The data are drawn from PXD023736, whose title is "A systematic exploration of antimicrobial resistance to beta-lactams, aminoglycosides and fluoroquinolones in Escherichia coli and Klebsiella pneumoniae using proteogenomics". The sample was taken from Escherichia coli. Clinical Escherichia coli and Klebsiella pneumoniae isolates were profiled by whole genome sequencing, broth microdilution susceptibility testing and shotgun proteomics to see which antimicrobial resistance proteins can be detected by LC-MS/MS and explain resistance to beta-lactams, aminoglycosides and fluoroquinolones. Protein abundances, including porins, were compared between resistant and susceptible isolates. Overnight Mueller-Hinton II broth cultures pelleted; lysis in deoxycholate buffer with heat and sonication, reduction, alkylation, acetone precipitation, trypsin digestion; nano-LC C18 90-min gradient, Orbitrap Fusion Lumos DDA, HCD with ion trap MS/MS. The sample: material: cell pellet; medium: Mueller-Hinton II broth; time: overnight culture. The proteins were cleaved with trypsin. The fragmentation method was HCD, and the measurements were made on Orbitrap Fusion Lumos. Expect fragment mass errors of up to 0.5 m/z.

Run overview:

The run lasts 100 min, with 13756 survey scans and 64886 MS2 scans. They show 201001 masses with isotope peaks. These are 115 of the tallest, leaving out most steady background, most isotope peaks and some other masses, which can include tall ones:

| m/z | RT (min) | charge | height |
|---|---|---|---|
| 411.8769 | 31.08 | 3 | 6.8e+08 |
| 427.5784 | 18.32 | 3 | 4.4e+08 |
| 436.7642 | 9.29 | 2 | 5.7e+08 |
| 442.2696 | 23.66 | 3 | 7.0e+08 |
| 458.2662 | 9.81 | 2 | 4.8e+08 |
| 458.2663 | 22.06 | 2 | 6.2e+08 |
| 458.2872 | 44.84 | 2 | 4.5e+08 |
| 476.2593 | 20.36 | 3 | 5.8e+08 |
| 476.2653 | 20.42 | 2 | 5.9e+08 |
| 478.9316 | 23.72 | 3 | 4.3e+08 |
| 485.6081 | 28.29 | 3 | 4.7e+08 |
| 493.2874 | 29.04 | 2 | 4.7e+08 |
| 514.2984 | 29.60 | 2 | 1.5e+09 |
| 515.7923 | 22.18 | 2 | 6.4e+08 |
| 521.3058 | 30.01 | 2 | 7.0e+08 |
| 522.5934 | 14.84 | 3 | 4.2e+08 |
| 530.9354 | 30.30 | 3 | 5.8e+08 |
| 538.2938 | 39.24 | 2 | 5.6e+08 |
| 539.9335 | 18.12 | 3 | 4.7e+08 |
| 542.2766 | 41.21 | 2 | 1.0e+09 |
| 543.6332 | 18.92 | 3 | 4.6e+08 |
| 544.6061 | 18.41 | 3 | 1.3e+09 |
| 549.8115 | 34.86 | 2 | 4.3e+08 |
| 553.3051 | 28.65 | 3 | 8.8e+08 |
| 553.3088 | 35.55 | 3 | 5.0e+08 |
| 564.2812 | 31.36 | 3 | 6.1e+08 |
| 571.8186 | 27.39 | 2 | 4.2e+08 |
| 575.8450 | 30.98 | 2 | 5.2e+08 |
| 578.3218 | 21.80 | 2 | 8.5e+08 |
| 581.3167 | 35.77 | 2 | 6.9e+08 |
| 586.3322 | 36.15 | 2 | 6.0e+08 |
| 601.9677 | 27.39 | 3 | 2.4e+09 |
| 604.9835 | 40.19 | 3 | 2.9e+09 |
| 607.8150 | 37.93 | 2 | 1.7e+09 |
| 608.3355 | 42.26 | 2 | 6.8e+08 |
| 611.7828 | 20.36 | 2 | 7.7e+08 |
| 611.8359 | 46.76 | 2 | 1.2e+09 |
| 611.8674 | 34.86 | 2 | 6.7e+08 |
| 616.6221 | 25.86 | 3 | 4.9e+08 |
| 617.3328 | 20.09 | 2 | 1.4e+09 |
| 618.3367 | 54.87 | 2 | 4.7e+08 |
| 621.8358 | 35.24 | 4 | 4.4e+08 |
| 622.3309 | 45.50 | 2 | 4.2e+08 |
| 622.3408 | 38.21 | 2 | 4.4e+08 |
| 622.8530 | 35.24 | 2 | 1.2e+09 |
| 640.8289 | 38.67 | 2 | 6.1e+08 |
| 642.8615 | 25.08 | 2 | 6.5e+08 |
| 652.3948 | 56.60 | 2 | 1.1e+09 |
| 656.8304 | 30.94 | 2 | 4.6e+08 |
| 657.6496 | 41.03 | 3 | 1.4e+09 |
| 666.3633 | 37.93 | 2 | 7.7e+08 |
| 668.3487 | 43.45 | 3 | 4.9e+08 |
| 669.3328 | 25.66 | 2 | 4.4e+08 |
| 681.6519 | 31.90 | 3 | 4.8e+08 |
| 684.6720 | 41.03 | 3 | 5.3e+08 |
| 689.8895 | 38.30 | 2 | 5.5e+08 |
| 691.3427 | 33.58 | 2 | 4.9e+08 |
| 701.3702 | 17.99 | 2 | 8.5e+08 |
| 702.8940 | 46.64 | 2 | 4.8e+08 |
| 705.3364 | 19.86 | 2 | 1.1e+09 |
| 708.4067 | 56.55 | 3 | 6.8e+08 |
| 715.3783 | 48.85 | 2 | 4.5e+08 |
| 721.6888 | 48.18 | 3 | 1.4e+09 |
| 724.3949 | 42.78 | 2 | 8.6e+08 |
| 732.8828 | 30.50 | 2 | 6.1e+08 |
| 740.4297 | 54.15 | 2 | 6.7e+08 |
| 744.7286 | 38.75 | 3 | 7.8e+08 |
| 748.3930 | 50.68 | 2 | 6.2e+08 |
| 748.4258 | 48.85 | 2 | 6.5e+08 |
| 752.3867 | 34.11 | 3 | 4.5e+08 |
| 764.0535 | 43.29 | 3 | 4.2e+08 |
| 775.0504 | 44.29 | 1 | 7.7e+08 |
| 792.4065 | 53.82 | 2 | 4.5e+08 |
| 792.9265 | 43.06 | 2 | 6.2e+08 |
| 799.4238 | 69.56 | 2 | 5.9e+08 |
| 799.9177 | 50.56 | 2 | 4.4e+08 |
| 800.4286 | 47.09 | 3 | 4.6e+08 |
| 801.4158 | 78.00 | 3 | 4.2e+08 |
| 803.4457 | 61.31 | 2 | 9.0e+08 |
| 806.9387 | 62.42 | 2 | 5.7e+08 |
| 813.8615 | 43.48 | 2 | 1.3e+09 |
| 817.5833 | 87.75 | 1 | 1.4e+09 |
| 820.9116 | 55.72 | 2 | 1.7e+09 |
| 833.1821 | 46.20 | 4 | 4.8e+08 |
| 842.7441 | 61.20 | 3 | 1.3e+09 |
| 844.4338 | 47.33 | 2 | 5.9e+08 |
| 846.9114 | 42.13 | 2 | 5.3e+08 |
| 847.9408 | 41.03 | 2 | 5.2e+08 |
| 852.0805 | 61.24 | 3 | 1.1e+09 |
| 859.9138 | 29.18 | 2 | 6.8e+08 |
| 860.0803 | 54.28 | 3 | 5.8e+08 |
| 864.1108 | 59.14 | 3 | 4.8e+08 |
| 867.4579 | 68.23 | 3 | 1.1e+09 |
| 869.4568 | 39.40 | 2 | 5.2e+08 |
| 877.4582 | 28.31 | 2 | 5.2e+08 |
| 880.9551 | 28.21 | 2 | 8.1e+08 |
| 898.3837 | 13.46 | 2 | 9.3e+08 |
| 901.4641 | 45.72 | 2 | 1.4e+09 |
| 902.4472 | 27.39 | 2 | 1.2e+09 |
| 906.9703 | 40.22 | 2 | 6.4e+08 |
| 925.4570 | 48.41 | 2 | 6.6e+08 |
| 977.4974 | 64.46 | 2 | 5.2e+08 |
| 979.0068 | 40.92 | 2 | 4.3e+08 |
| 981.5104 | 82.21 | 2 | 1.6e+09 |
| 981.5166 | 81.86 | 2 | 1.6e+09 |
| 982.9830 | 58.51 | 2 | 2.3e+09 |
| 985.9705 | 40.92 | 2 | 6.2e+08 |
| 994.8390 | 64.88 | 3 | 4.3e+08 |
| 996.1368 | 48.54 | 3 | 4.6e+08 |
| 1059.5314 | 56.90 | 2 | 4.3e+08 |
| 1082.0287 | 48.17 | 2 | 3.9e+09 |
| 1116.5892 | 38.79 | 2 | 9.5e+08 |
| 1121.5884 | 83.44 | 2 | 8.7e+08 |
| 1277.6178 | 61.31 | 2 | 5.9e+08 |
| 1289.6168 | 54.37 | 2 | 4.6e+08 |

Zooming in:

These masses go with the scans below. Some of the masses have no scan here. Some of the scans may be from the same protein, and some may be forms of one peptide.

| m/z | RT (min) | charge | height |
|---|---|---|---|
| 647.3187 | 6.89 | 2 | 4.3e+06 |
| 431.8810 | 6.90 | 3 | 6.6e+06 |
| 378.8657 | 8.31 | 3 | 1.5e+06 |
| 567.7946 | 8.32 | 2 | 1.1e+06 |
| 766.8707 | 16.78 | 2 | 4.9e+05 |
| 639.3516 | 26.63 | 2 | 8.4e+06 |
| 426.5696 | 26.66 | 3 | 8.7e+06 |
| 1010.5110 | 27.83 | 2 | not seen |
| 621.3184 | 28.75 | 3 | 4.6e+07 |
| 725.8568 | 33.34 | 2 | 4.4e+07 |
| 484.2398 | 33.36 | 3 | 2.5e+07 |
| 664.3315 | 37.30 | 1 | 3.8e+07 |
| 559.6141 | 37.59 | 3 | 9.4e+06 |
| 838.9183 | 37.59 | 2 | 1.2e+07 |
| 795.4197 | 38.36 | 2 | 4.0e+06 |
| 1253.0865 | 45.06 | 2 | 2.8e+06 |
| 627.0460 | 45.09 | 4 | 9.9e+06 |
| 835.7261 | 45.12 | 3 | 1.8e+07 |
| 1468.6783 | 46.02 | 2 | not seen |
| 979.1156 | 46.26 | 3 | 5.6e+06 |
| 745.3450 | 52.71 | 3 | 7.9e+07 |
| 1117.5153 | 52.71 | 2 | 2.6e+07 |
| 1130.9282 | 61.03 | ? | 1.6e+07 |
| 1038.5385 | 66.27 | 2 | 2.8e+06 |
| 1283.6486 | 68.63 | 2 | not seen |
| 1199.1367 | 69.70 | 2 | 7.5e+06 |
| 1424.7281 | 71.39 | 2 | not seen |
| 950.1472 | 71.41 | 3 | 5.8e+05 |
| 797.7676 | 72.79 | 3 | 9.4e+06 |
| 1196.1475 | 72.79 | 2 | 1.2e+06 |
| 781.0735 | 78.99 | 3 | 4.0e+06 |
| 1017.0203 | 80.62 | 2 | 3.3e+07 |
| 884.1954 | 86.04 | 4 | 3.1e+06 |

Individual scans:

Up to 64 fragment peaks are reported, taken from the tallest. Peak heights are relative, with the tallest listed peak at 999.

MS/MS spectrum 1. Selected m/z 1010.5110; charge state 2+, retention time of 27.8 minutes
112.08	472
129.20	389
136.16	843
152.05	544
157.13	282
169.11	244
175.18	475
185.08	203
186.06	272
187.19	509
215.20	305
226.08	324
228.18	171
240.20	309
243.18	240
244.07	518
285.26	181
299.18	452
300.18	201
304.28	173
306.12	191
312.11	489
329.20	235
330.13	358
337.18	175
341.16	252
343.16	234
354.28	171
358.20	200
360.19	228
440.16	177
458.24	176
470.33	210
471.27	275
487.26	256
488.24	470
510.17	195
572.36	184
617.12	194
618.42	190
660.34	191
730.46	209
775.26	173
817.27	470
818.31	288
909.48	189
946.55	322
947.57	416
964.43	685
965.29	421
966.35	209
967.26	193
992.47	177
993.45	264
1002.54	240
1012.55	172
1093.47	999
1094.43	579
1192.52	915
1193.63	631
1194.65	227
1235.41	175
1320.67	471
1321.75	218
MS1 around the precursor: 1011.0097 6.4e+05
Assignments: 175.18 = y1 +R | 360.19 = y3 +GQ | 488.24 = y4 +Q | 617.12 = y5 +E | 730.46 = y6 +I | 817.27 = y7 +S | 964.43 = y8 +F | 1093.47 = y9 +E | 1192.52 = y10 +V | 1320.67 = y11 +K | 215.20 = b2 +TL | 329.20 = b3 +N | 458.24 = b4 +E | 572.36 = b5 +N | 157.13 = y1-18 | 343.16 = y3-17 | 471.27 = y4-17 | 312.11 = b3-17 | 440.16 = b4-18 | 909.48 = b8-18 | 187.19 = a2 | 818.31 = y7 M+1 | 965.29 = y8 M+1 | 1094.43 = y9 M+1 | 1193.63 = y10 M+1 | 1321.75 = y11 M+1
Assignment: TLNENQKVEFSIEQGQR
Match confidence: 99%
Other candidates: none close

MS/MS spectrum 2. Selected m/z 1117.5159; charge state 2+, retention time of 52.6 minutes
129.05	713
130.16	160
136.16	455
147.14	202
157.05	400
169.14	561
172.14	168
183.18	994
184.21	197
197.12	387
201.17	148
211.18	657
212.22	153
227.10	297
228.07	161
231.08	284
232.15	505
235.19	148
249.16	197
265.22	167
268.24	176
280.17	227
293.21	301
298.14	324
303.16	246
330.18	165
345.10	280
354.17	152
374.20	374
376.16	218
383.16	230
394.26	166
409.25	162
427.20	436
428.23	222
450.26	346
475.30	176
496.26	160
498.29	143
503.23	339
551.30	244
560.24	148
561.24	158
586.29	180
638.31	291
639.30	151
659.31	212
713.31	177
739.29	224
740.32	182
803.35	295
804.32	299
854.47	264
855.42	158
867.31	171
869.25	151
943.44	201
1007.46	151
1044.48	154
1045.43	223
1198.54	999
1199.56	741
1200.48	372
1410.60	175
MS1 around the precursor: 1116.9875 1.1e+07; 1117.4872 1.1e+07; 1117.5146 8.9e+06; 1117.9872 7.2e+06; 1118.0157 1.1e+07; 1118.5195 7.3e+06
Assignments: 147.14 = y1 +K | 303.16 = y3 +GV | 450.26 = y4 +F | 551.30 = y5 +T | 638.31 = y6 +S | 854.47 = y8 +SE | 1044.48 = y9 +W[Trp->Kynurenin] | 1198.54 = y11 +PG | 157.05 = b2 +GV | 383.16 = b4 +EP | 496.26 = b5 +I | 659.31 = b6 +Y | 129.05 = a2 | 136.16 = Y immonium | 639.30 = y6 M+1 | 855.42 = y8 M+1 | 1199.56 = y11 M+1
Assignment: GVEPIYETM[Oxidation]PGW[Trp->Kynurenin]SESTFGVK
Match confidence: 90%
Other candidates: none close

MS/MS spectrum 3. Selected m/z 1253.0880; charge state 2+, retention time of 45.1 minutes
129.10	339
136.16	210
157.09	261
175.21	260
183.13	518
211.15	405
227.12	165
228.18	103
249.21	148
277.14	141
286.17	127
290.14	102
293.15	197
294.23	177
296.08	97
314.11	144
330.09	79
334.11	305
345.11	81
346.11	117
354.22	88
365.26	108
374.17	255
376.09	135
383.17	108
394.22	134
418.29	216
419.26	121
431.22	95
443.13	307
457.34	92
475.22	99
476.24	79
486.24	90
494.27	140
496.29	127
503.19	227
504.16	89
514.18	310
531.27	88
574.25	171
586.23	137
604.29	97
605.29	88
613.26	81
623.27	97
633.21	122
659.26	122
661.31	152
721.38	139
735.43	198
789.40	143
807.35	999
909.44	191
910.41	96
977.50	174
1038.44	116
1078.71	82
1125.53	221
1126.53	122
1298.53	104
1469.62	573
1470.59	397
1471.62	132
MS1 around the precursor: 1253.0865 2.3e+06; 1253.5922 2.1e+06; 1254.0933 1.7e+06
Relative to scan 2, the neutral mass is about 271.14 Da heavier. Recurring here: scan 2's b2, b4, b5 and b6. Moved by the same mass: scan 2's y1 to 418.29 (y3 here), y3 to 574.25 (y5 here), y4 to 721.38 (y6 here), y6 to 909.44 (y8 here), y8 to 1125.53 (y10 here).
Assignments: 175.21 = y1 +R | 290.14 = y2 +D | 418.29 = y3 +K | 574.25 = y5 +GV | 721.38 = y6 +F | 909.44 = y8 +ST | 1038.44 = y9 +E | 1125.53 = y10 +S | 1469.62 = y13 +PGW[Trp->Kynurenin] | 735.43 = y13(2+) | 157.09 = b2 +GV | 286.17 = b3 +E | 383.17 = b4 +P | 496.29 = b5 +I | 659.26 = b6 +Y | 1298.53 = y11-17 | 365.26 = b4-18 | 129.10 = a2 | 136.16 = Y immonium | 910.41 = y8 M+1 | 1126.53 = y10 M+1 | 1470.59 = y13 M+1
Assignment: GVEPIYETM[Oxidation]PGW[Trp->Kynurenin]SESTFGVKDR
Match confidence: 90%
Other candidates: none close

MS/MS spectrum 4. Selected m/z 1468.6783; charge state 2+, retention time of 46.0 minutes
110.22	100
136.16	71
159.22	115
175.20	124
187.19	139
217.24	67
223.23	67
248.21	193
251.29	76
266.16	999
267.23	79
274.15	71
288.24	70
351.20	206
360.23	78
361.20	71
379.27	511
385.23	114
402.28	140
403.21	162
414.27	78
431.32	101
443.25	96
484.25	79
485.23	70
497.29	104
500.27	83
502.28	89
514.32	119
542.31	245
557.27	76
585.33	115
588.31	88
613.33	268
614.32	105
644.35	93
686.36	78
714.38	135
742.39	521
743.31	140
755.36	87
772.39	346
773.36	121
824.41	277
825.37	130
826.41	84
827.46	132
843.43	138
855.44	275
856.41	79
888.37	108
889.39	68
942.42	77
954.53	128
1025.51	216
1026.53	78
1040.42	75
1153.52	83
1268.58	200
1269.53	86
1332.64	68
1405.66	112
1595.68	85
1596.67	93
Assignments: 175.20 = y1 +R | 360.23 = y3 +QG | 497.29 = y4 +H | 644.35 = y5 +F | 888.37 = y7 +PM[Oxidation] | 1332.64 = y11 | 187.19 = b2 +SV | 288.24 = b3 +T | 403.21 = b4 +D | 502.28 = b5 +V | 385.23 = b4-18 | 484.25 = b5-18 | 686.36 = b7-18 | 159.22 = a2 | 110.22 = H immonium | 889.39 = y7 M+1
Assignment: SVTDVDSGESVSIPTEDISEPM[Oxidation]FHQGR isolated at M+1
Match confidence: 90%
Other candidates: none close

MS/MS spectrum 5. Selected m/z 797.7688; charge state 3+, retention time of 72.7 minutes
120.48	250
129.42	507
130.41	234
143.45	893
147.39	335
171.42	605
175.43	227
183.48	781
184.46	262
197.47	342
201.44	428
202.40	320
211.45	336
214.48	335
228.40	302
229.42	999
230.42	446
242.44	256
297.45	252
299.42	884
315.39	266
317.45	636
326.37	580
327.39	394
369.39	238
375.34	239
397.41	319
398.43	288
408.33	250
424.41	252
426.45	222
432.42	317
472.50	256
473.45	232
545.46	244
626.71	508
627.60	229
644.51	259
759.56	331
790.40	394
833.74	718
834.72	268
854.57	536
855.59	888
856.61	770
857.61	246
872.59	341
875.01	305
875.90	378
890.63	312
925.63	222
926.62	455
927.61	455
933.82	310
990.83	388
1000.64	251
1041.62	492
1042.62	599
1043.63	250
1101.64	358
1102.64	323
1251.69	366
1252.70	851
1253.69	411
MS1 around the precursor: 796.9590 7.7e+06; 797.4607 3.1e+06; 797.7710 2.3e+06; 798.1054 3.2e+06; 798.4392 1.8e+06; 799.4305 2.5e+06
Assignments: 147.39 = y1 +K | 317.45 = y3 +GL | 432.42 = y4 +D | 545.46 = y5 +L | 644.51 = y6 +V | 759.56 = y7 +D | 872.59 = y8 +L | 1101.64 = y10 +TK | 790.40 = y14(2+) | 833.74 = y15(2+) +S | 933.82 = y17(2+) +SL | 990.83 = y18(2+) +N | 171.42 = b2 +AV | 242.44 = y2-18 | 143.45 = a2 | 299.42 = b3 or y3-18 | 1000.64 = y9 or b10-17 | 120.48 = F immonium
Assignment: AVQLNSLSGFC[Carbamidomethyl]LTKLDVLDGLK
Match confidence: 99%
Other candidates: none close

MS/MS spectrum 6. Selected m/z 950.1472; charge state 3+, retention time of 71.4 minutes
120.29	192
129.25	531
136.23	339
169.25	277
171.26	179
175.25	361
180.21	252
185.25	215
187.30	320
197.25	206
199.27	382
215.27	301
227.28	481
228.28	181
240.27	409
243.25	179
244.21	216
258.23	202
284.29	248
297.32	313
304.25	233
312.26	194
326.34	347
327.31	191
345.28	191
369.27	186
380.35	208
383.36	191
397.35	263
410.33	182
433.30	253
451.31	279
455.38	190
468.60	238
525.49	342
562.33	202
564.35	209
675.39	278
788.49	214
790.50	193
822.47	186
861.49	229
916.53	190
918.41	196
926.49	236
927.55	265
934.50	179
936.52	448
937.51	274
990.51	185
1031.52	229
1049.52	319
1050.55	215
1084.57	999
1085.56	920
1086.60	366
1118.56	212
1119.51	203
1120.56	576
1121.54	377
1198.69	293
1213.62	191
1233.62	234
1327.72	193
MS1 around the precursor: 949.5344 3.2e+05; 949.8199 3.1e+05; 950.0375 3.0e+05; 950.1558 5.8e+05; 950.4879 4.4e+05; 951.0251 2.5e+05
Assignments: 175.25 = y1 +R | 304.25 = y2 +E | 433.30 = y3 +E | 562.33 = y4 +E | 675.39 = y5 +L | 788.49 = y6 +L | 916.53 = y7 +Q | 1084.57 = y9 +PA | 1213.62 = y10 +E | 243.25 = b2 +EL | 380.35 = b3 +H | 451.31 = b4 +A | 564.35 = b5 +L | 822.47 = b7 +EE | 936.52 = b8 +N | 1049.52 = b9 +L | 525.49 = b9(2+) | 1120.56 = b10 +A | 1233.62 = b11 +I | 918.41 = b8-18 | 1031.52 = b9-18 | 215.27 = a2 | 937.51 = b8 M+1 | 1050.55 = b9 M+1 | 1121.54 = b10 M+1
Assignment: ELHALEENLAIISNSEPAQLLEEER isolated at M+1
Match confidence: 45%
Other candidates: ELHALEENLAIISN[Deamidated]SEPAQLLEEER, probability 40%

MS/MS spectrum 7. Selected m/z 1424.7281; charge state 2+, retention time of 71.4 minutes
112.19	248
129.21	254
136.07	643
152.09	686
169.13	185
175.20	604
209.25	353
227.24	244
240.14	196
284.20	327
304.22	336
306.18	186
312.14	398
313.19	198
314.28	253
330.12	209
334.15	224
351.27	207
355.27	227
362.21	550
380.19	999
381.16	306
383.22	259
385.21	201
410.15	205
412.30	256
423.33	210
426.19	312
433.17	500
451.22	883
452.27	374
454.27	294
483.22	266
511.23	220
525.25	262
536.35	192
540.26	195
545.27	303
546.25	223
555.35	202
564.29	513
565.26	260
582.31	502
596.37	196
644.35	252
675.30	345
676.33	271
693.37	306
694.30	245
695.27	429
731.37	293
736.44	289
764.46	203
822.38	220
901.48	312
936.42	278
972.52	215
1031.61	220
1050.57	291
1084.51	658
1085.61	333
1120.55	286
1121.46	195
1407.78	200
Assignments: 175.20 = y1 +R | 304.22 = y2 +E | 433.17 = y3 +E | 675.30 = y5 +LE | 1084.51 = y9 | 380.19 = b3 +ELH | 451.22 = b4 +A | 564.29 = b5 +L | 693.37 = b6 +E | 822.38 = b7 +E | 936.42 = b8 +N | 1120.55 = b10 +LA | 362.21 = b3-18 | 1031.61 = b9-18 | 536.35 = a5 | 381.16 = b3 M+1 | 1085.61 = y9 M+1 | 1121.46 = b10 M+1
Assignment: ELHALEENLAIISNSEPAQLLEEER isolated at M+1
Match confidence: 98%
Other candidates: none close

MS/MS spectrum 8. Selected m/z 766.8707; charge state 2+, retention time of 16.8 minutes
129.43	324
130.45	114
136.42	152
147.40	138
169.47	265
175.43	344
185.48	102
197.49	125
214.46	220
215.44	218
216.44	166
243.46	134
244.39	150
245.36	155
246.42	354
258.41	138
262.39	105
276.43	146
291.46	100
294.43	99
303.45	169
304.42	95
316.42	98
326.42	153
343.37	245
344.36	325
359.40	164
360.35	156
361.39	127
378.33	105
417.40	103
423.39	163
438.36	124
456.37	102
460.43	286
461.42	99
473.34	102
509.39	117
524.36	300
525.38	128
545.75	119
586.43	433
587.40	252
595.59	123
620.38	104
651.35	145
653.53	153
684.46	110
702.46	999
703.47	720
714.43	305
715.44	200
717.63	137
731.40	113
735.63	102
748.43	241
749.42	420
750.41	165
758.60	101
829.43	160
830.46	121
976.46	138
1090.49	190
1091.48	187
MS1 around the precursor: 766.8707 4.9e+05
Assignments: 175.43 = y1 +R | 276.43 = y2 +T | 303.45 = b4 | 702.46 = b8 | 258.41 = y2-18 | 417.40 = y4-17
Assignment: GGTSREGGQTAPASTR
Match confidence: 90%
Other candidates: none close

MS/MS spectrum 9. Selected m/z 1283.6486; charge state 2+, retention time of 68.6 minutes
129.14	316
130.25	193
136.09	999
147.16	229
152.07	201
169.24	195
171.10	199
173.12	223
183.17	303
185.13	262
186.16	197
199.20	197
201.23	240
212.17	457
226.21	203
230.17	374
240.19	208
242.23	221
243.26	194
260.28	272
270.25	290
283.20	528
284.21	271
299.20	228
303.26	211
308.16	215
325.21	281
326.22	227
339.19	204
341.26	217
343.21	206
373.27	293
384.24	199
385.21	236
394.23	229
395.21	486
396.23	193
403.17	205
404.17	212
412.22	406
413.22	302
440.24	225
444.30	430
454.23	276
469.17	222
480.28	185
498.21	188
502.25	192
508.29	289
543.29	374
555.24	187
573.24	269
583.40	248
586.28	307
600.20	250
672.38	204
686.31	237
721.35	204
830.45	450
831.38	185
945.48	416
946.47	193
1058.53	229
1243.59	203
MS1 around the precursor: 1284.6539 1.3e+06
Assignments: 147.16 = y1 +K | 260.28 = y2 +L | 373.27 = y3 +L | 444.30 = y4 +A | 672.38 = y6 +EV | 830.45 = y8 +GT | 945.48 = y9 +N[Deamidated] | 1058.53 = y10 +L | 1243.59 = y12 +GQ | 230.17 = b2 +QT | 343.21 = b3 +I | 600.20 = b6 +SLG | 129.14 = y1-18 | 242.23 = y2-18 | 212.17 = b2-18 | 325.21 = b3-18 | 412.22 = b4-18 | 543.29 = b5 or y5 | 136.09 = Y immonium | 831.38 = y8 M+1
Assignment: QTISLGGC[Carbamidomethyl]EIYTGQLN[Deamidated]GTEVALLK
Match confidence: 98%
Other candidates: none close

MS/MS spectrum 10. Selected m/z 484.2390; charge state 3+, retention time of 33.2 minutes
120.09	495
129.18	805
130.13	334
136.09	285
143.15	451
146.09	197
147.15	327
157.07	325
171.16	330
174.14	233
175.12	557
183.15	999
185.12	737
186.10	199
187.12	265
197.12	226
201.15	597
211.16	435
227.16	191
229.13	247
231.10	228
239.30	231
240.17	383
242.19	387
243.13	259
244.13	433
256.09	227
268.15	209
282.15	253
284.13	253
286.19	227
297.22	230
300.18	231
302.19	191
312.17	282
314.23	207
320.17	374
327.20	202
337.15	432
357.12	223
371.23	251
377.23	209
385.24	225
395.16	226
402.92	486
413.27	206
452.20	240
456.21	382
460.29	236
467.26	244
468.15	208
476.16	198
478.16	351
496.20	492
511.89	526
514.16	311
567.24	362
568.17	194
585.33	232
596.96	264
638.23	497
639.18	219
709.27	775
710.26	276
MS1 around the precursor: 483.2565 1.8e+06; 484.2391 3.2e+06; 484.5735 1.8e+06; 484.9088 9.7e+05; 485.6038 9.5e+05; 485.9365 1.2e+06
Assignments: 147.15 = y1 +K | 337.15 = y2 +W[Trp->Kynurenin] | 452.20 = y3 +D | 567.24 = y4 +D | 284.13 = y4(2+) | 638.23 = y5 +A | 709.27 = y6 +A | 460.29 = y8(2+) +PL | 229.13 = b2 +EV | 312.17 = b3-18 | 201.15 = a2 | 302.19 = a3 | 478.16 = parent-18(3+) | 639.18 = y5 M+1 | 710.26 = y6 M+1
Assignment: EVTTTPLAADDW[Trp->Kynurenin]K
Match confidence: 90%
Other candidates: none close

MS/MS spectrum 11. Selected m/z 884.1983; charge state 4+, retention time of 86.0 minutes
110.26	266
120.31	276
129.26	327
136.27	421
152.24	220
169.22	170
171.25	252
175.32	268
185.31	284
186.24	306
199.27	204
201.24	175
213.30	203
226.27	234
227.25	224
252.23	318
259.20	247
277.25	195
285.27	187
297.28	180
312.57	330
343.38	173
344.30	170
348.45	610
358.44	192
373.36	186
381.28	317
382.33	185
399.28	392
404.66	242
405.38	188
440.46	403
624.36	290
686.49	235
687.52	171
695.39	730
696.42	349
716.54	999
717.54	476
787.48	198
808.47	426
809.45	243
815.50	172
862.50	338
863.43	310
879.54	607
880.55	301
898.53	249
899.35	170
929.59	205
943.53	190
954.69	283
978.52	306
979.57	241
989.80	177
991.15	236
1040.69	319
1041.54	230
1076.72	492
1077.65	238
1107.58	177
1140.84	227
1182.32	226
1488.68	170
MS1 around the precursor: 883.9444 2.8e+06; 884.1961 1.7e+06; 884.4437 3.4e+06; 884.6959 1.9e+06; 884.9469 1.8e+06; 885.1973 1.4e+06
Assignments: 175.32 = y1 +R | 373.36 = y3 +VV | 716.54 = y6 +PFV | 815.50 = y7 +V | 929.59 = y8 +N | 1076.72 = y9 +F | 954.69 = y16(2+) | 1040.69 = y18(2+) +TA | 1140.84 = y20(2+) +EA | 252.23 = b2 +HN | 399.28 = b3 +F | 624.36 = b5 +PQ | 695.39 = b6 +A | 348.45 = b6(2+) | 808.47 = b7 +I | 879.54 = b8 +A | 440.46 = b8(2+) | 978.52 = b9 +V | 1107.58 = b10 +E | 381.28 = b3-18 | 862.50 = y14(2+) or b8-17 | 120.31 = F immonium | 696.42 = b6 M+1 | 717.54 = y6 M+1 | 809.45 = b7 M+1 | 880.55 = b8 M+1 | 979.57 = b9 M+1 | 1077.65 = y9 M+1
Assignment: HNFPQAIAVEM[Oxidation]EATAIAHVC[Carbamidomethyl]HNFNVPFVVVR
Match confidence: 99%
Other candidates: none close

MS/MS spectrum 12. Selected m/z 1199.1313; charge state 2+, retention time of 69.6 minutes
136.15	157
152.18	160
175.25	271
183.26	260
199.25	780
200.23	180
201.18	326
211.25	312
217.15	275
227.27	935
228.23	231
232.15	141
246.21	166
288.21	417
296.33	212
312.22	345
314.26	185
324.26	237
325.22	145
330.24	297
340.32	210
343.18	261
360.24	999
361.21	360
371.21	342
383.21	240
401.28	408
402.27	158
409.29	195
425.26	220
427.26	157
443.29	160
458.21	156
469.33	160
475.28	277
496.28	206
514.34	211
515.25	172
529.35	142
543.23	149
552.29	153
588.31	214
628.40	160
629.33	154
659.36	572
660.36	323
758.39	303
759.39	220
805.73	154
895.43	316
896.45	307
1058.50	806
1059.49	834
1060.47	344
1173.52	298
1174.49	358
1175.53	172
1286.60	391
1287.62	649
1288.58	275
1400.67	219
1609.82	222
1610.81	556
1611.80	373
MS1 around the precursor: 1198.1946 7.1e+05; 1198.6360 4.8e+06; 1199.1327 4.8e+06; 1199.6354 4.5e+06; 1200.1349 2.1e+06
Assignments: no assignments
Assignment: none found

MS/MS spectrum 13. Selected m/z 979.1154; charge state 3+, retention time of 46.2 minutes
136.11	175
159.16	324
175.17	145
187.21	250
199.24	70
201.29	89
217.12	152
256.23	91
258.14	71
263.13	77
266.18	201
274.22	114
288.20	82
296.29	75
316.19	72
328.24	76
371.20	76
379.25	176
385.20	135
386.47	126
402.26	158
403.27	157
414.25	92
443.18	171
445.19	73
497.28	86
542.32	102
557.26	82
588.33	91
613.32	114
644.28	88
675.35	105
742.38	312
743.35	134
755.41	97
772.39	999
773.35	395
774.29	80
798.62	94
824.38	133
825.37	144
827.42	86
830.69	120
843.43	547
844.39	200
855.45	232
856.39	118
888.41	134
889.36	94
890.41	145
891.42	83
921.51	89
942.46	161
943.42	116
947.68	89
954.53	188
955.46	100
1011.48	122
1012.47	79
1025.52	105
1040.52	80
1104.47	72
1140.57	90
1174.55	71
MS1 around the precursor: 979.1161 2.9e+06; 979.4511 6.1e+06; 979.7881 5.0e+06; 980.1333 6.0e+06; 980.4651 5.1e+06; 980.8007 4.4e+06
Assignments: 175.17 = y1 +R | 497.28 = y4 +HQG | 644.28 = y5 +F | 888.41 = y7 +PM[Oxidation] | 1104.47 = y9 +SE | 830.69 = y14(2+) | 187.21 = b2 +SV | 288.20 = b3 +T | 890.41 = b9 | 385.20 = b4-18 | 159.16 = a2 | 889.36 = y7 M+1 | 891.42 = b9 M+1
Assignment: SVTDVDSGESVSIPTEDISEPM[Oxidation]FHQGR
Match confidence: 90%
Other candidates: none close

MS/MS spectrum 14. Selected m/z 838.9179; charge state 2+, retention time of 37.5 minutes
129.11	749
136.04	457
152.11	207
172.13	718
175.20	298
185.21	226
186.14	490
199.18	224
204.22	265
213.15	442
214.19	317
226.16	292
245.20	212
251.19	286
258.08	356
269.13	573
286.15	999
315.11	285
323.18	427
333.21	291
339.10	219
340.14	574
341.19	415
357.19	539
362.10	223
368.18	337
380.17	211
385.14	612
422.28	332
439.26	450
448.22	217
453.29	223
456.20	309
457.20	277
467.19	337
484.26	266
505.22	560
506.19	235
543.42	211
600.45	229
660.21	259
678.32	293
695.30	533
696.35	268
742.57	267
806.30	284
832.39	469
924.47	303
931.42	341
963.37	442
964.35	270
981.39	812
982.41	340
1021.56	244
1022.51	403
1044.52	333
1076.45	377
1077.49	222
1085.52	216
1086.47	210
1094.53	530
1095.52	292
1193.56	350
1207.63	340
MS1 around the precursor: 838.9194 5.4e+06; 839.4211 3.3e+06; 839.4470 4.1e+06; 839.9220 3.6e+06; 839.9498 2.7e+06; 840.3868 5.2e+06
Assignments: 204.22 = y2 +GK | 333.21 = y3 +E | 448.22 = y4 +D | 505.22 = y5 +G | 695.30 = y6 +W[Trp->Kynurenin] | 924.47 = y8 +TQ | 981.39 = y9 +G | 1094.53 = y10 +L | 1193.56 = y11 +V | 172.13 = b2 +GN | 286.15 = b3 +N | 385.14 = b4 +V | 484.26 = b5 +V | 696.35 = b7 +VL | 129.11 = y1-18 | 186.14 = y2-18 | 315.11 = y3-18 | 806.30 = y7-17 | 269.13 = b3-17 | 368.18 = b4-17 | 467.19 = b5-17 | 258.08 = a3 | 357.19 = a4 | 456.20 = a5 | 678.32 = b7-18 or y6-17 | 506.19 = y5 M+1 | 982.41 = y9 M+1 | 1095.52 = y10 M+1
Assignment: GNNVVVLGTQW[Trp->Kynurenin]GDEGK
Match confidence: 90%
Other candidates: none close

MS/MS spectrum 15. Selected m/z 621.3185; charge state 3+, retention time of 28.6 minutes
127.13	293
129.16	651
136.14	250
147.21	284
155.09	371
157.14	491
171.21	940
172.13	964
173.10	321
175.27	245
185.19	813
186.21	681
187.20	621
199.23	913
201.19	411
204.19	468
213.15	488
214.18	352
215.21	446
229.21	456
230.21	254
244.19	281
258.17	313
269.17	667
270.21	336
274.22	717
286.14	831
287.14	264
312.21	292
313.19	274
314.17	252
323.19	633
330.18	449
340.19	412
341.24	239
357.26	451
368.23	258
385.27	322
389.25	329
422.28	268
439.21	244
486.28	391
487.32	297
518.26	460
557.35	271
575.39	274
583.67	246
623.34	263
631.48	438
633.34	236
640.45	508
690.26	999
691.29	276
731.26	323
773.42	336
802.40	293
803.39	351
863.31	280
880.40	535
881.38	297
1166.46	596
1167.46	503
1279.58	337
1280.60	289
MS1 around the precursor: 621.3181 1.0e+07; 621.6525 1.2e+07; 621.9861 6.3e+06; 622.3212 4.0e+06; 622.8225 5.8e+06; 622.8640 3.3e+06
Compared with scan 14, this peptide measures about 185.11 Da heavier. Recurring here: scan 14's b2, b3, b4 and y2. Moved by the same mass: that scan's y3 to 518.26 (y5 here), y4 to 633.34 (y6 here), y5 to 690.26 (y7 here), y6 to 880.40 (y8 here), y9 to 1166.46 (y11 here).
Assignments: 147.21 = y1 +K | 204.19 = y2 +G | 389.25 = y4 +GK | 518.26 = y5 +E | 633.34 = y6 +D | 690.26 = y7 +G | 880.40 = y8 +W[Trp->Kynurenin] | 1166.46 = y11 +GTQ | 583.67 = y11(2+) | 1279.58 = y12 +L | 640.45 = y12(2+) | 172.13 = b2 +GN | 286.14 = b3 +N | 385.27 = b4 +V | 129.16 = y1-18 | 863.31 = y8-17 | 368.23 = b4-17 | 258.17 = a3 | 691.29 = y7 M+1 | 881.38 = y8 M+1 | 1167.46 = y11 M+1 | 1280.60 = y12 M+1
Assignment: GNNVVVLGTQW[Trp->Kynurenin]GDEGKGK
Match confidence: 90%
Other candidates: none close

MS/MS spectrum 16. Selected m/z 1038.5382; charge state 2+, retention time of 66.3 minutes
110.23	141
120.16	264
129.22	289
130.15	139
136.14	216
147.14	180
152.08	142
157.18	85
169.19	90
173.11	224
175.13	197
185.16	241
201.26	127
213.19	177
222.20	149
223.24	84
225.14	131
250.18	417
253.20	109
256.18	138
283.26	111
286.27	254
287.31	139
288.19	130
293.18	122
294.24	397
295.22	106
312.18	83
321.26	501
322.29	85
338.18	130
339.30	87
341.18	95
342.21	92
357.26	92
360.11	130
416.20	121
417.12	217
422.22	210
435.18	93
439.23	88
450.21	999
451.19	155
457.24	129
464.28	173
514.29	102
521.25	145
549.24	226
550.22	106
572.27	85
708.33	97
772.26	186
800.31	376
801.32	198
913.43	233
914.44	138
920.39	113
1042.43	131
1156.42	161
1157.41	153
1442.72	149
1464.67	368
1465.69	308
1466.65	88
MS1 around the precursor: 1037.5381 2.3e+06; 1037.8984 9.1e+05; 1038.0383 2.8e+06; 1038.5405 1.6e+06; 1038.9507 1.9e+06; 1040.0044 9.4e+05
Assignments: 175.13 = y1 +R | 338.18 = y2 +Y | 920.39 = y7 | 435.18 = b4 | 1042.43 = b9 | 1156.42 = b11 +GG | 157.18 = y1-18 | 417.12 = b4-18 | 110.23 = H immonium | 120.16 = F immonium | 136.14 = Y immonium
Assignment: EPAHLM[Oxidation]SLFGGKPMIIYR
Match confidence: 90%
Other candidates: none close

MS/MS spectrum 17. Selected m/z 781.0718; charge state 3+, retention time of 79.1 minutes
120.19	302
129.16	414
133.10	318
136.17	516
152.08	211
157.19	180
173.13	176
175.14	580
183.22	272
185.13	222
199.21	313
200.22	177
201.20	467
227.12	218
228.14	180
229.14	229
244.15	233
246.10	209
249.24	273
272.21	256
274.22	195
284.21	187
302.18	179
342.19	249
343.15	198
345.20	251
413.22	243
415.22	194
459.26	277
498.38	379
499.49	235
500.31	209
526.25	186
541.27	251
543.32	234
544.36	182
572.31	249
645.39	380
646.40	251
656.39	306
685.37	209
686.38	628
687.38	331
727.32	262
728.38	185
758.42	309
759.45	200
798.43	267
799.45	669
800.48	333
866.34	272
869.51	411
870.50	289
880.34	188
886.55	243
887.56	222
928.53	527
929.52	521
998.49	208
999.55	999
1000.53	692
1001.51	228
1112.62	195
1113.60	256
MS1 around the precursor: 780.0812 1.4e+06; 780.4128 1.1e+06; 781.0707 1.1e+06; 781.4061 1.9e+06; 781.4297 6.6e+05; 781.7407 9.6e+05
Assignments: 175.14 = y1 +R | 274.22 = y2 +V | 345.20 = y3 +A | 173.13 = y3(2+) | 459.26 = y4 +N | 572.31 = y5 +L | 686.38 = y6 +N | 799.45 = y7 +L | 928.53 = y8 +E | 999.55 = y9 +A | 1112.62 = y10 +I | 302.18 = b3 +ADD | 543.32 = b5 +KL | 272.21 = b5(2+) | 656.39 = b6 +I | 727.32 = b7 +A | 798.43 = b8 +A | 869.51 = b9 +A | 998.49 = b10 +E | 157.19 = y1-18 | 413.22 = b4-17 | 526.25 = b5-17 or b11-18(2+) | 687.38 = y6 M+1 | 800.48 = y7 M+1 | 870.50 = b9 M+1 | 1000.53 = y9 M+1
Assignment: ADDKLIAAAEAC[Carbamidomethyl]IAELNLNAVR
Match confidence: 90%
Other candidates: none close

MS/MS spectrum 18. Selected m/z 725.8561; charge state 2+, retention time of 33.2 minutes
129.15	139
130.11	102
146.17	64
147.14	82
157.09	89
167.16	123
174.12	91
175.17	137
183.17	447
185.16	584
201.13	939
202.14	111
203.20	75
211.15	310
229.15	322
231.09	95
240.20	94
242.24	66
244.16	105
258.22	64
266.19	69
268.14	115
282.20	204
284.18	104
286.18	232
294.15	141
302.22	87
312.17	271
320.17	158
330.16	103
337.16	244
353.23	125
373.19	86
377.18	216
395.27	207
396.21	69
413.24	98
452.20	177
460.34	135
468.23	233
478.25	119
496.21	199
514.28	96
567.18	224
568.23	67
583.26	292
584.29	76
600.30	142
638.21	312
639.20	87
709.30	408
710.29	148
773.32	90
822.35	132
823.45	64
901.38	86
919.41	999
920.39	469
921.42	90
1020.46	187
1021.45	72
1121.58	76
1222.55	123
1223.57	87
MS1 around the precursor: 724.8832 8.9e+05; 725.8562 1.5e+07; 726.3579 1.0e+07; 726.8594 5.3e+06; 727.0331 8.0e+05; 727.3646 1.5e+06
The same neutral mass as scan 10, at another charge and at about the same time. Shared peaks include that scan's b2, y1, y2, y3, y4, y5, y6 and y8(2+).
Assignments: 147.14 = y1 +K | 337.16 = y2 +W[Trp->Kynurenin] | 452.20 = y3 +D | 567.18 = y4 +D | 638.21 = y5 +A | 709.30 = y6 +A | 822.35 = y7 +L | 919.41 = y8 +P | 460.34 = y8(2+) | 1020.46 = y9 +T | 1121.58 = y10 +T | 1222.55 = y11 +T | 229.15 = b2 +EV | 330.16 = b3 +T | 129.15 = y1-18 | 320.17 = y2-17 | 901.38 = y8-18 | 211.15 = b2-18 | 312.17 = b3-18 | 413.24 = b4-18 | 514.28 = b5-18 | 201.13 = a2 | 302.22 = a3 | 568.23 = y4 M+1 | 639.20 = y5 M+1 | 710.29 = y6 M+1 | 823.45 = y7 M+1 | 920.39 = y8 M+1 | 1021.45 = y9 M+1 | 1223.57 = y11 M+1
Assignment: EVTTTPLAADDW[Trp->Kynurenin]K
Match confidence: 90%
Other candidates: none close

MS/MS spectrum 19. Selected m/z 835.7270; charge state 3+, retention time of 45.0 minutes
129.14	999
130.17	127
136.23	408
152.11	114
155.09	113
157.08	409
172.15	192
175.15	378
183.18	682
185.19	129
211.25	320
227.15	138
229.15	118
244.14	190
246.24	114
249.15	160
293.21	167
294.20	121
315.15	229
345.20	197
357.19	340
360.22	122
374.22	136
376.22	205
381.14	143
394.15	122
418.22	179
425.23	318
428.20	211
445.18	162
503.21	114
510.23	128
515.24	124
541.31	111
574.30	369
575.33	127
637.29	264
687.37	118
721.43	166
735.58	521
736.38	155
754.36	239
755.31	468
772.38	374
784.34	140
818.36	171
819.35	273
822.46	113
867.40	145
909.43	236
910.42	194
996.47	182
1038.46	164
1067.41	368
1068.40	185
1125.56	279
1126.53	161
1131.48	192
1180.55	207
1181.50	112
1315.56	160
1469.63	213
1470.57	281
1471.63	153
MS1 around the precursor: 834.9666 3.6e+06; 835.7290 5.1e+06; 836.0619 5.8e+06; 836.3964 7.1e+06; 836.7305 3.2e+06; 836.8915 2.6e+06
The same neutral mass as scan 3, at another charge and at about the same time. Recurring here: that scan's y3, y5, y6, y8, y9, y10, y13 and y13(2+).
Assignments: 175.15 = y1 +R | 418.22 = y3 +KD | 574.30 = y5 +GV | 721.43 = y6 +F | 822.46 = y7 +T | 909.43 = y8 +S | 1038.46 = y9 +E | 1125.56 = y10 +S | 1315.56 = y11 +W[Trp->Kynurenin] | 1469.63 = y13 +PG | 735.58 = y13(2+) | 157.08 = b2 +GV | 996.47 = y17-18(2+) | 129.14 = a2 | 136.23 = Y immonium | 575.33 = y5 M+1 | 1126.53 = y10 M+1
Assignment: GVEPIYETM[Oxidation]PGW[Trp->Kynurenin]SESTFGVKDR
Match confidence: 90%
Other candidates: none close

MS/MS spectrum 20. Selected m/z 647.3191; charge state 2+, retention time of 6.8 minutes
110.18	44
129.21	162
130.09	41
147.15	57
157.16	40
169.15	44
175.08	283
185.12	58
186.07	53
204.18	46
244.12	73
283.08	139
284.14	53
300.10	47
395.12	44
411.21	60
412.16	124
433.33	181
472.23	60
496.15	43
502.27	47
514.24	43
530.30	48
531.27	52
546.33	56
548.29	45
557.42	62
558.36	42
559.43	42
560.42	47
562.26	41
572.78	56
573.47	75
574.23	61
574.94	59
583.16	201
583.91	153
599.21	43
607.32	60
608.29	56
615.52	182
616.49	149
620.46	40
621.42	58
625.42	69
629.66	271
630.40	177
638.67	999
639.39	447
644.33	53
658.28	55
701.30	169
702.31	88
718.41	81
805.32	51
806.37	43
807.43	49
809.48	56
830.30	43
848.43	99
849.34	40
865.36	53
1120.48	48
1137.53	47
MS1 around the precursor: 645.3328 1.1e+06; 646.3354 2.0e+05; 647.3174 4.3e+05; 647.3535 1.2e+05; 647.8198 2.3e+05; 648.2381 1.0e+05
Assignments: 175.08 = y1 +R | 718.41 = y7 | 865.36 = y8 +F | 433.33 = y8(2+) | 583.16 = y11(2+) +GNE | 300.10 = b3 +QGN | 805.32 = b8 | 157.16 = y1-18 | 472.23 = y4-17 | 644.33 = y6-17 | 701.30 = y7-17 | 848.43 = y8-17 | 169.15 = b2-17 | 283.08 = b3-17 | 411.21 = b4-18 | 412.16 = b4-17 | 548.29 = a5 | 638.67 = parent-18(2+) | 702.31 = y7-17 M+1 | 849.34 = y8-17 M+1
Assignment: QGNEFGATTGRR
Match confidence: 99%
Other candidates: none close

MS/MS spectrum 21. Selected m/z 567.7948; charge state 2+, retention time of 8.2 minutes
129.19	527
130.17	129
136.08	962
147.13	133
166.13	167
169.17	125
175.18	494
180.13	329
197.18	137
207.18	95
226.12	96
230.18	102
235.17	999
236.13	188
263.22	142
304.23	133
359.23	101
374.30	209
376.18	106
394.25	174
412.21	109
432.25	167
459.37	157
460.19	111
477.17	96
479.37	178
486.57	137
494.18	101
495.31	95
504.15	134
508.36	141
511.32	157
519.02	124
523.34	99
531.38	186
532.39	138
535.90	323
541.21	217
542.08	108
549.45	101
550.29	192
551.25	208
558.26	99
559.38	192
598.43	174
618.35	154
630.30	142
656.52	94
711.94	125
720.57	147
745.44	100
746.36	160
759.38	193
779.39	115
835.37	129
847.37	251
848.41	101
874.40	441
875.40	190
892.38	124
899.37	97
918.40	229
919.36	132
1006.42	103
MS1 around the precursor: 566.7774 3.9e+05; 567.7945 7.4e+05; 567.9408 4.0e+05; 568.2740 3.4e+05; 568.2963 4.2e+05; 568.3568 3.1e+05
Assignments: 175.18 = y1 +R | 304.23 = y2 +E | 432.25 = y3 +K | 531.38 = y4 +V | 630.30 = y5 +V | 759.38 = y6 +E | 874.40 = y7 +D | 511.32 = y8(2+) +M[Oxidation] | 376.18 = b3 +LM[Oxidation]D | 875.40 = y7 M+1
Assignment: LM[Oxidation]DEVVKER
Match confidence: 90%
Other candidates: none close

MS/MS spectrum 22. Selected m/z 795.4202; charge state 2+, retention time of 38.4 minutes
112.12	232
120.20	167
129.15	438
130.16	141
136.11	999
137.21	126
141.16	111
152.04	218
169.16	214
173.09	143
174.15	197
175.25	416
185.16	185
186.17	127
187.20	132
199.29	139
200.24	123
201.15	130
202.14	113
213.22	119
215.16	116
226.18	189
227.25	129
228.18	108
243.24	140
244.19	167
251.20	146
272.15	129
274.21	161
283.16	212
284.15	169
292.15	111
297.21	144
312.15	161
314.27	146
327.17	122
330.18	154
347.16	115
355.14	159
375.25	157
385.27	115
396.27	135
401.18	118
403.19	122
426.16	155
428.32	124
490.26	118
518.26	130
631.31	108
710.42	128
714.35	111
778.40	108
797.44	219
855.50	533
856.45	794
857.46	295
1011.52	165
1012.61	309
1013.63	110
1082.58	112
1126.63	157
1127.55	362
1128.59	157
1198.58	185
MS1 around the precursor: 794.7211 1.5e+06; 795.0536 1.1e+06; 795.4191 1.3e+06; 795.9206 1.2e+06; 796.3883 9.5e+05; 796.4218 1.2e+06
Assignments: 175.25 = y1 +R | 274.21 = y2 +V | 855.50 = y8 | 428.32 = y8(2+) | 1011.52 = y10 +GV | 1126.63 = y11 +N[Deamidated] | 129.15 = b2 +AG | 292.15 = b3 +Y | 375.25 = b4-18 | 136.11 = Y immonium
Assignment: AGYTAN[Deamidated]GVPANISVVR
Match confidence: 60%
Other candidates: none close

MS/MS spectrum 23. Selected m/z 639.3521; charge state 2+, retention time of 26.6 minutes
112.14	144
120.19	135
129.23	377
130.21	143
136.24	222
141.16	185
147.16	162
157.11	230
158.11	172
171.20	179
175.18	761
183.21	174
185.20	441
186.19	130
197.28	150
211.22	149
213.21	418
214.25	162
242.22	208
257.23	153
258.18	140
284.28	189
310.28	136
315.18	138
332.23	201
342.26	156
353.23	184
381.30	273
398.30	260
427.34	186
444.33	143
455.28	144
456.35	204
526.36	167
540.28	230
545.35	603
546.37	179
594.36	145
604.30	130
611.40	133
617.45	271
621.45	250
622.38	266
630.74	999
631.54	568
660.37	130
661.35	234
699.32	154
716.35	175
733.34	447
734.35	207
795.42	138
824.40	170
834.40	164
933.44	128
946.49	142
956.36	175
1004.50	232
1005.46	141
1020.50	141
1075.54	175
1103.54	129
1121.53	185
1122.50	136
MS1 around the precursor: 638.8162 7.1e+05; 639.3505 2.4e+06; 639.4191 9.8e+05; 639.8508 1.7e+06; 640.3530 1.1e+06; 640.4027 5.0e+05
Assignments: 175.18 = y1 +R | 444.33 = y4 +VAV | 545.35 = y5 +T | 660.37 = y6 +D | 1020.50 = y9 +GW[Trp->Kynurenin]L | 1121.53 = y10 +T | 315.18 = b3 +RTG | 733.34 = b6 +W[Trp->Kynurenin]LD | 834.40 = b7 +T | 933.44 = b8 +V | 1004.50 = b9 +A | 1103.54 = b10 +V | 157.11 = y1-18 | 257.23 = y2-17 | 427.34 = y4-17 | 946.49 = y8-17 | 716.35 = b6-17 | 129.23 = a1 | 630.74 = parent-18(2+) | 546.37 = y5 M+1 | 734.35 = b6 M+1 | 1005.46 = b9 M+1 | 1122.50 = y10 M+1
Assignment: RTGW[Trp->Kynurenin]LDTVAVR
Match confidence: 85%
Other candidates: none close

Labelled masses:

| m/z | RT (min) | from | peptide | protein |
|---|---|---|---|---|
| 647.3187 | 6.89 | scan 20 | QGNEFGATTGRR | purA |
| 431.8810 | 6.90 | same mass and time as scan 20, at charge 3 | QGNEFGATTGRR | purA |
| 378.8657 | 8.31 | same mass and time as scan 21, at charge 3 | LM[Oxidation]DEVVKER | yeaH |
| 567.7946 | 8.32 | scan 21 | LM[Oxidation]DEVVKER | yeaH |
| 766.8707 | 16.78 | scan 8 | GGTSREGGQTAPASTR | GSN of Bos taurus, a contaminant |
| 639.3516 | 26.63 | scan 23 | RTGW[Trp->Kynurenin]LDTVAVR | purA |
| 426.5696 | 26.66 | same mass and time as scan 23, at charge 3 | RTGW[Trp->Kynurenin]LDTVAVR | purA |
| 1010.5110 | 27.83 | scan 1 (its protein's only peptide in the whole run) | TLNENQKVEFSIEQGQR | cspG (rests on one peptide) |
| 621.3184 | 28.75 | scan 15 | GNNVVVLGTQW[Trp->Kynurenin]GDEGKGK | purA |
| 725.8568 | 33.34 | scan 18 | EVTTTPLAADDW[Trp->Kynurenin]K | purA |
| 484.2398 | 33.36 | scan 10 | EVTTTPLAADDW[Trp->Kynurenin]K | purA |
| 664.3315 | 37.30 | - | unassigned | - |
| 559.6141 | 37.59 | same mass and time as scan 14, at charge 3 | GNNVVVLGTQW[Trp->Kynurenin]GDEGK | purA |
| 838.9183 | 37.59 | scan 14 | GNNVVVLGTQW[Trp->Kynurenin]GDEGK | purA |
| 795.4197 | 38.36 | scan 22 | AGYTAN[Deamidated]GVPANISVVR (uncertain) | yeaH, if the peptide is right |
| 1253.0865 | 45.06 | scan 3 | GVEPIYETM[Oxidation]PGW[Trp->Kynurenin]SESTFGVKDR | purA |
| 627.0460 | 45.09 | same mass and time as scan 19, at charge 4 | GVEPIYETM[Oxidation]PGW[Trp->Kynurenin]SESTFGVKDR | purA |
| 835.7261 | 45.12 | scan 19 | GVEPIYETM[Oxidation]PGW[Trp->Kynurenin]SESTFGVKDR | purA |
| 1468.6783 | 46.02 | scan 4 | SVTDVDSGESVSIPTEDISEPM[Oxidation]FHQGR isolated at M+1 | yeaH |
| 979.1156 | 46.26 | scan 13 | SVTDVDSGESVSIPTEDISEPM[Oxidation]FHQGR | yeaH |
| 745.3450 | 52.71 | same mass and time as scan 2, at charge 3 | GVEPIYETM[Oxidation]PGW[Trp->Kynurenin]SESTFGVK | purA |
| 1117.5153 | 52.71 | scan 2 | GVEPIYETM[Oxidation]PGW[Trp->Kynurenin]SESTFGVK | purA |
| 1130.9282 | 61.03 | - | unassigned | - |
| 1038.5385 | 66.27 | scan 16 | EPAHLM[Oxidation]SLFGGKPMIIYR | GSN of Bos taurus, a contaminant |
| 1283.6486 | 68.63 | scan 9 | QTISLGGC[Carbamidomethyl]EIYTGQLN[Deamidated]GTEVALLK | mtnN |
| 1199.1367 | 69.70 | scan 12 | unassigned | - |
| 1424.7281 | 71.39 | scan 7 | ELHALEENLAIISNSEPAQLLEEER isolated at M+1 | yeaH |
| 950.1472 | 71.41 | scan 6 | ELHALEENLAIISNSEPAQLLEEER isolated at M+1 (uncertain) | yeaH |
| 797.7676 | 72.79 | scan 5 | AVQLNSLSGFC[Carbamidomethyl]LTKLDVLDGLK | purA |
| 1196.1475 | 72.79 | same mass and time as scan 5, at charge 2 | AVQLNSLSGFC[Carbamidomethyl]LTKLDVLDGLK | purA |
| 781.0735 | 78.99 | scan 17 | ADDKLIAAAEAC[Carbamidomethyl]IAELNLNAVR | mtnN |
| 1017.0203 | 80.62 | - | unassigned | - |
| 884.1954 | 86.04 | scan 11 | HNFPQAIAVEM[Oxidation]EATAIAHVC[Carbamidomethyl]HNFNVPFVVVR | mtnN |

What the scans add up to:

- Scans 2, 3, 5, 10, 14, 15, 18, 19, 20 and 23: 8 peptides of Adenylosuccinate synthetase (purA, P0A7D6). These scans cover residues 2-19, 294-305, 307-317, 319-340 and 355-389 of its 432 residues.
- Scans 4, 6, 7, 13 and 21: 3 peptides of UPF0229 protein YeaH (yeaH, Q8XDT8). These scans cover residues 42-68, 187-211 and 323-331 of its 427 residues. Scan 22 may belong here too.
- Scans 8 and 16: 2 peptides of Gelsolin (GSN, Q3SX14, Bos taurus), a common contaminant. These scans cover residues 480-513 of its 731 residues.
- Scans 9, 11 and 17: 3 peptides of 5'-methylthioadenosine/S-adenosylhomocysteine nucleosidase (mtnN, P0AF14). These scans cover residues 24-47, 121-142 and 163-193 of its 232 residues.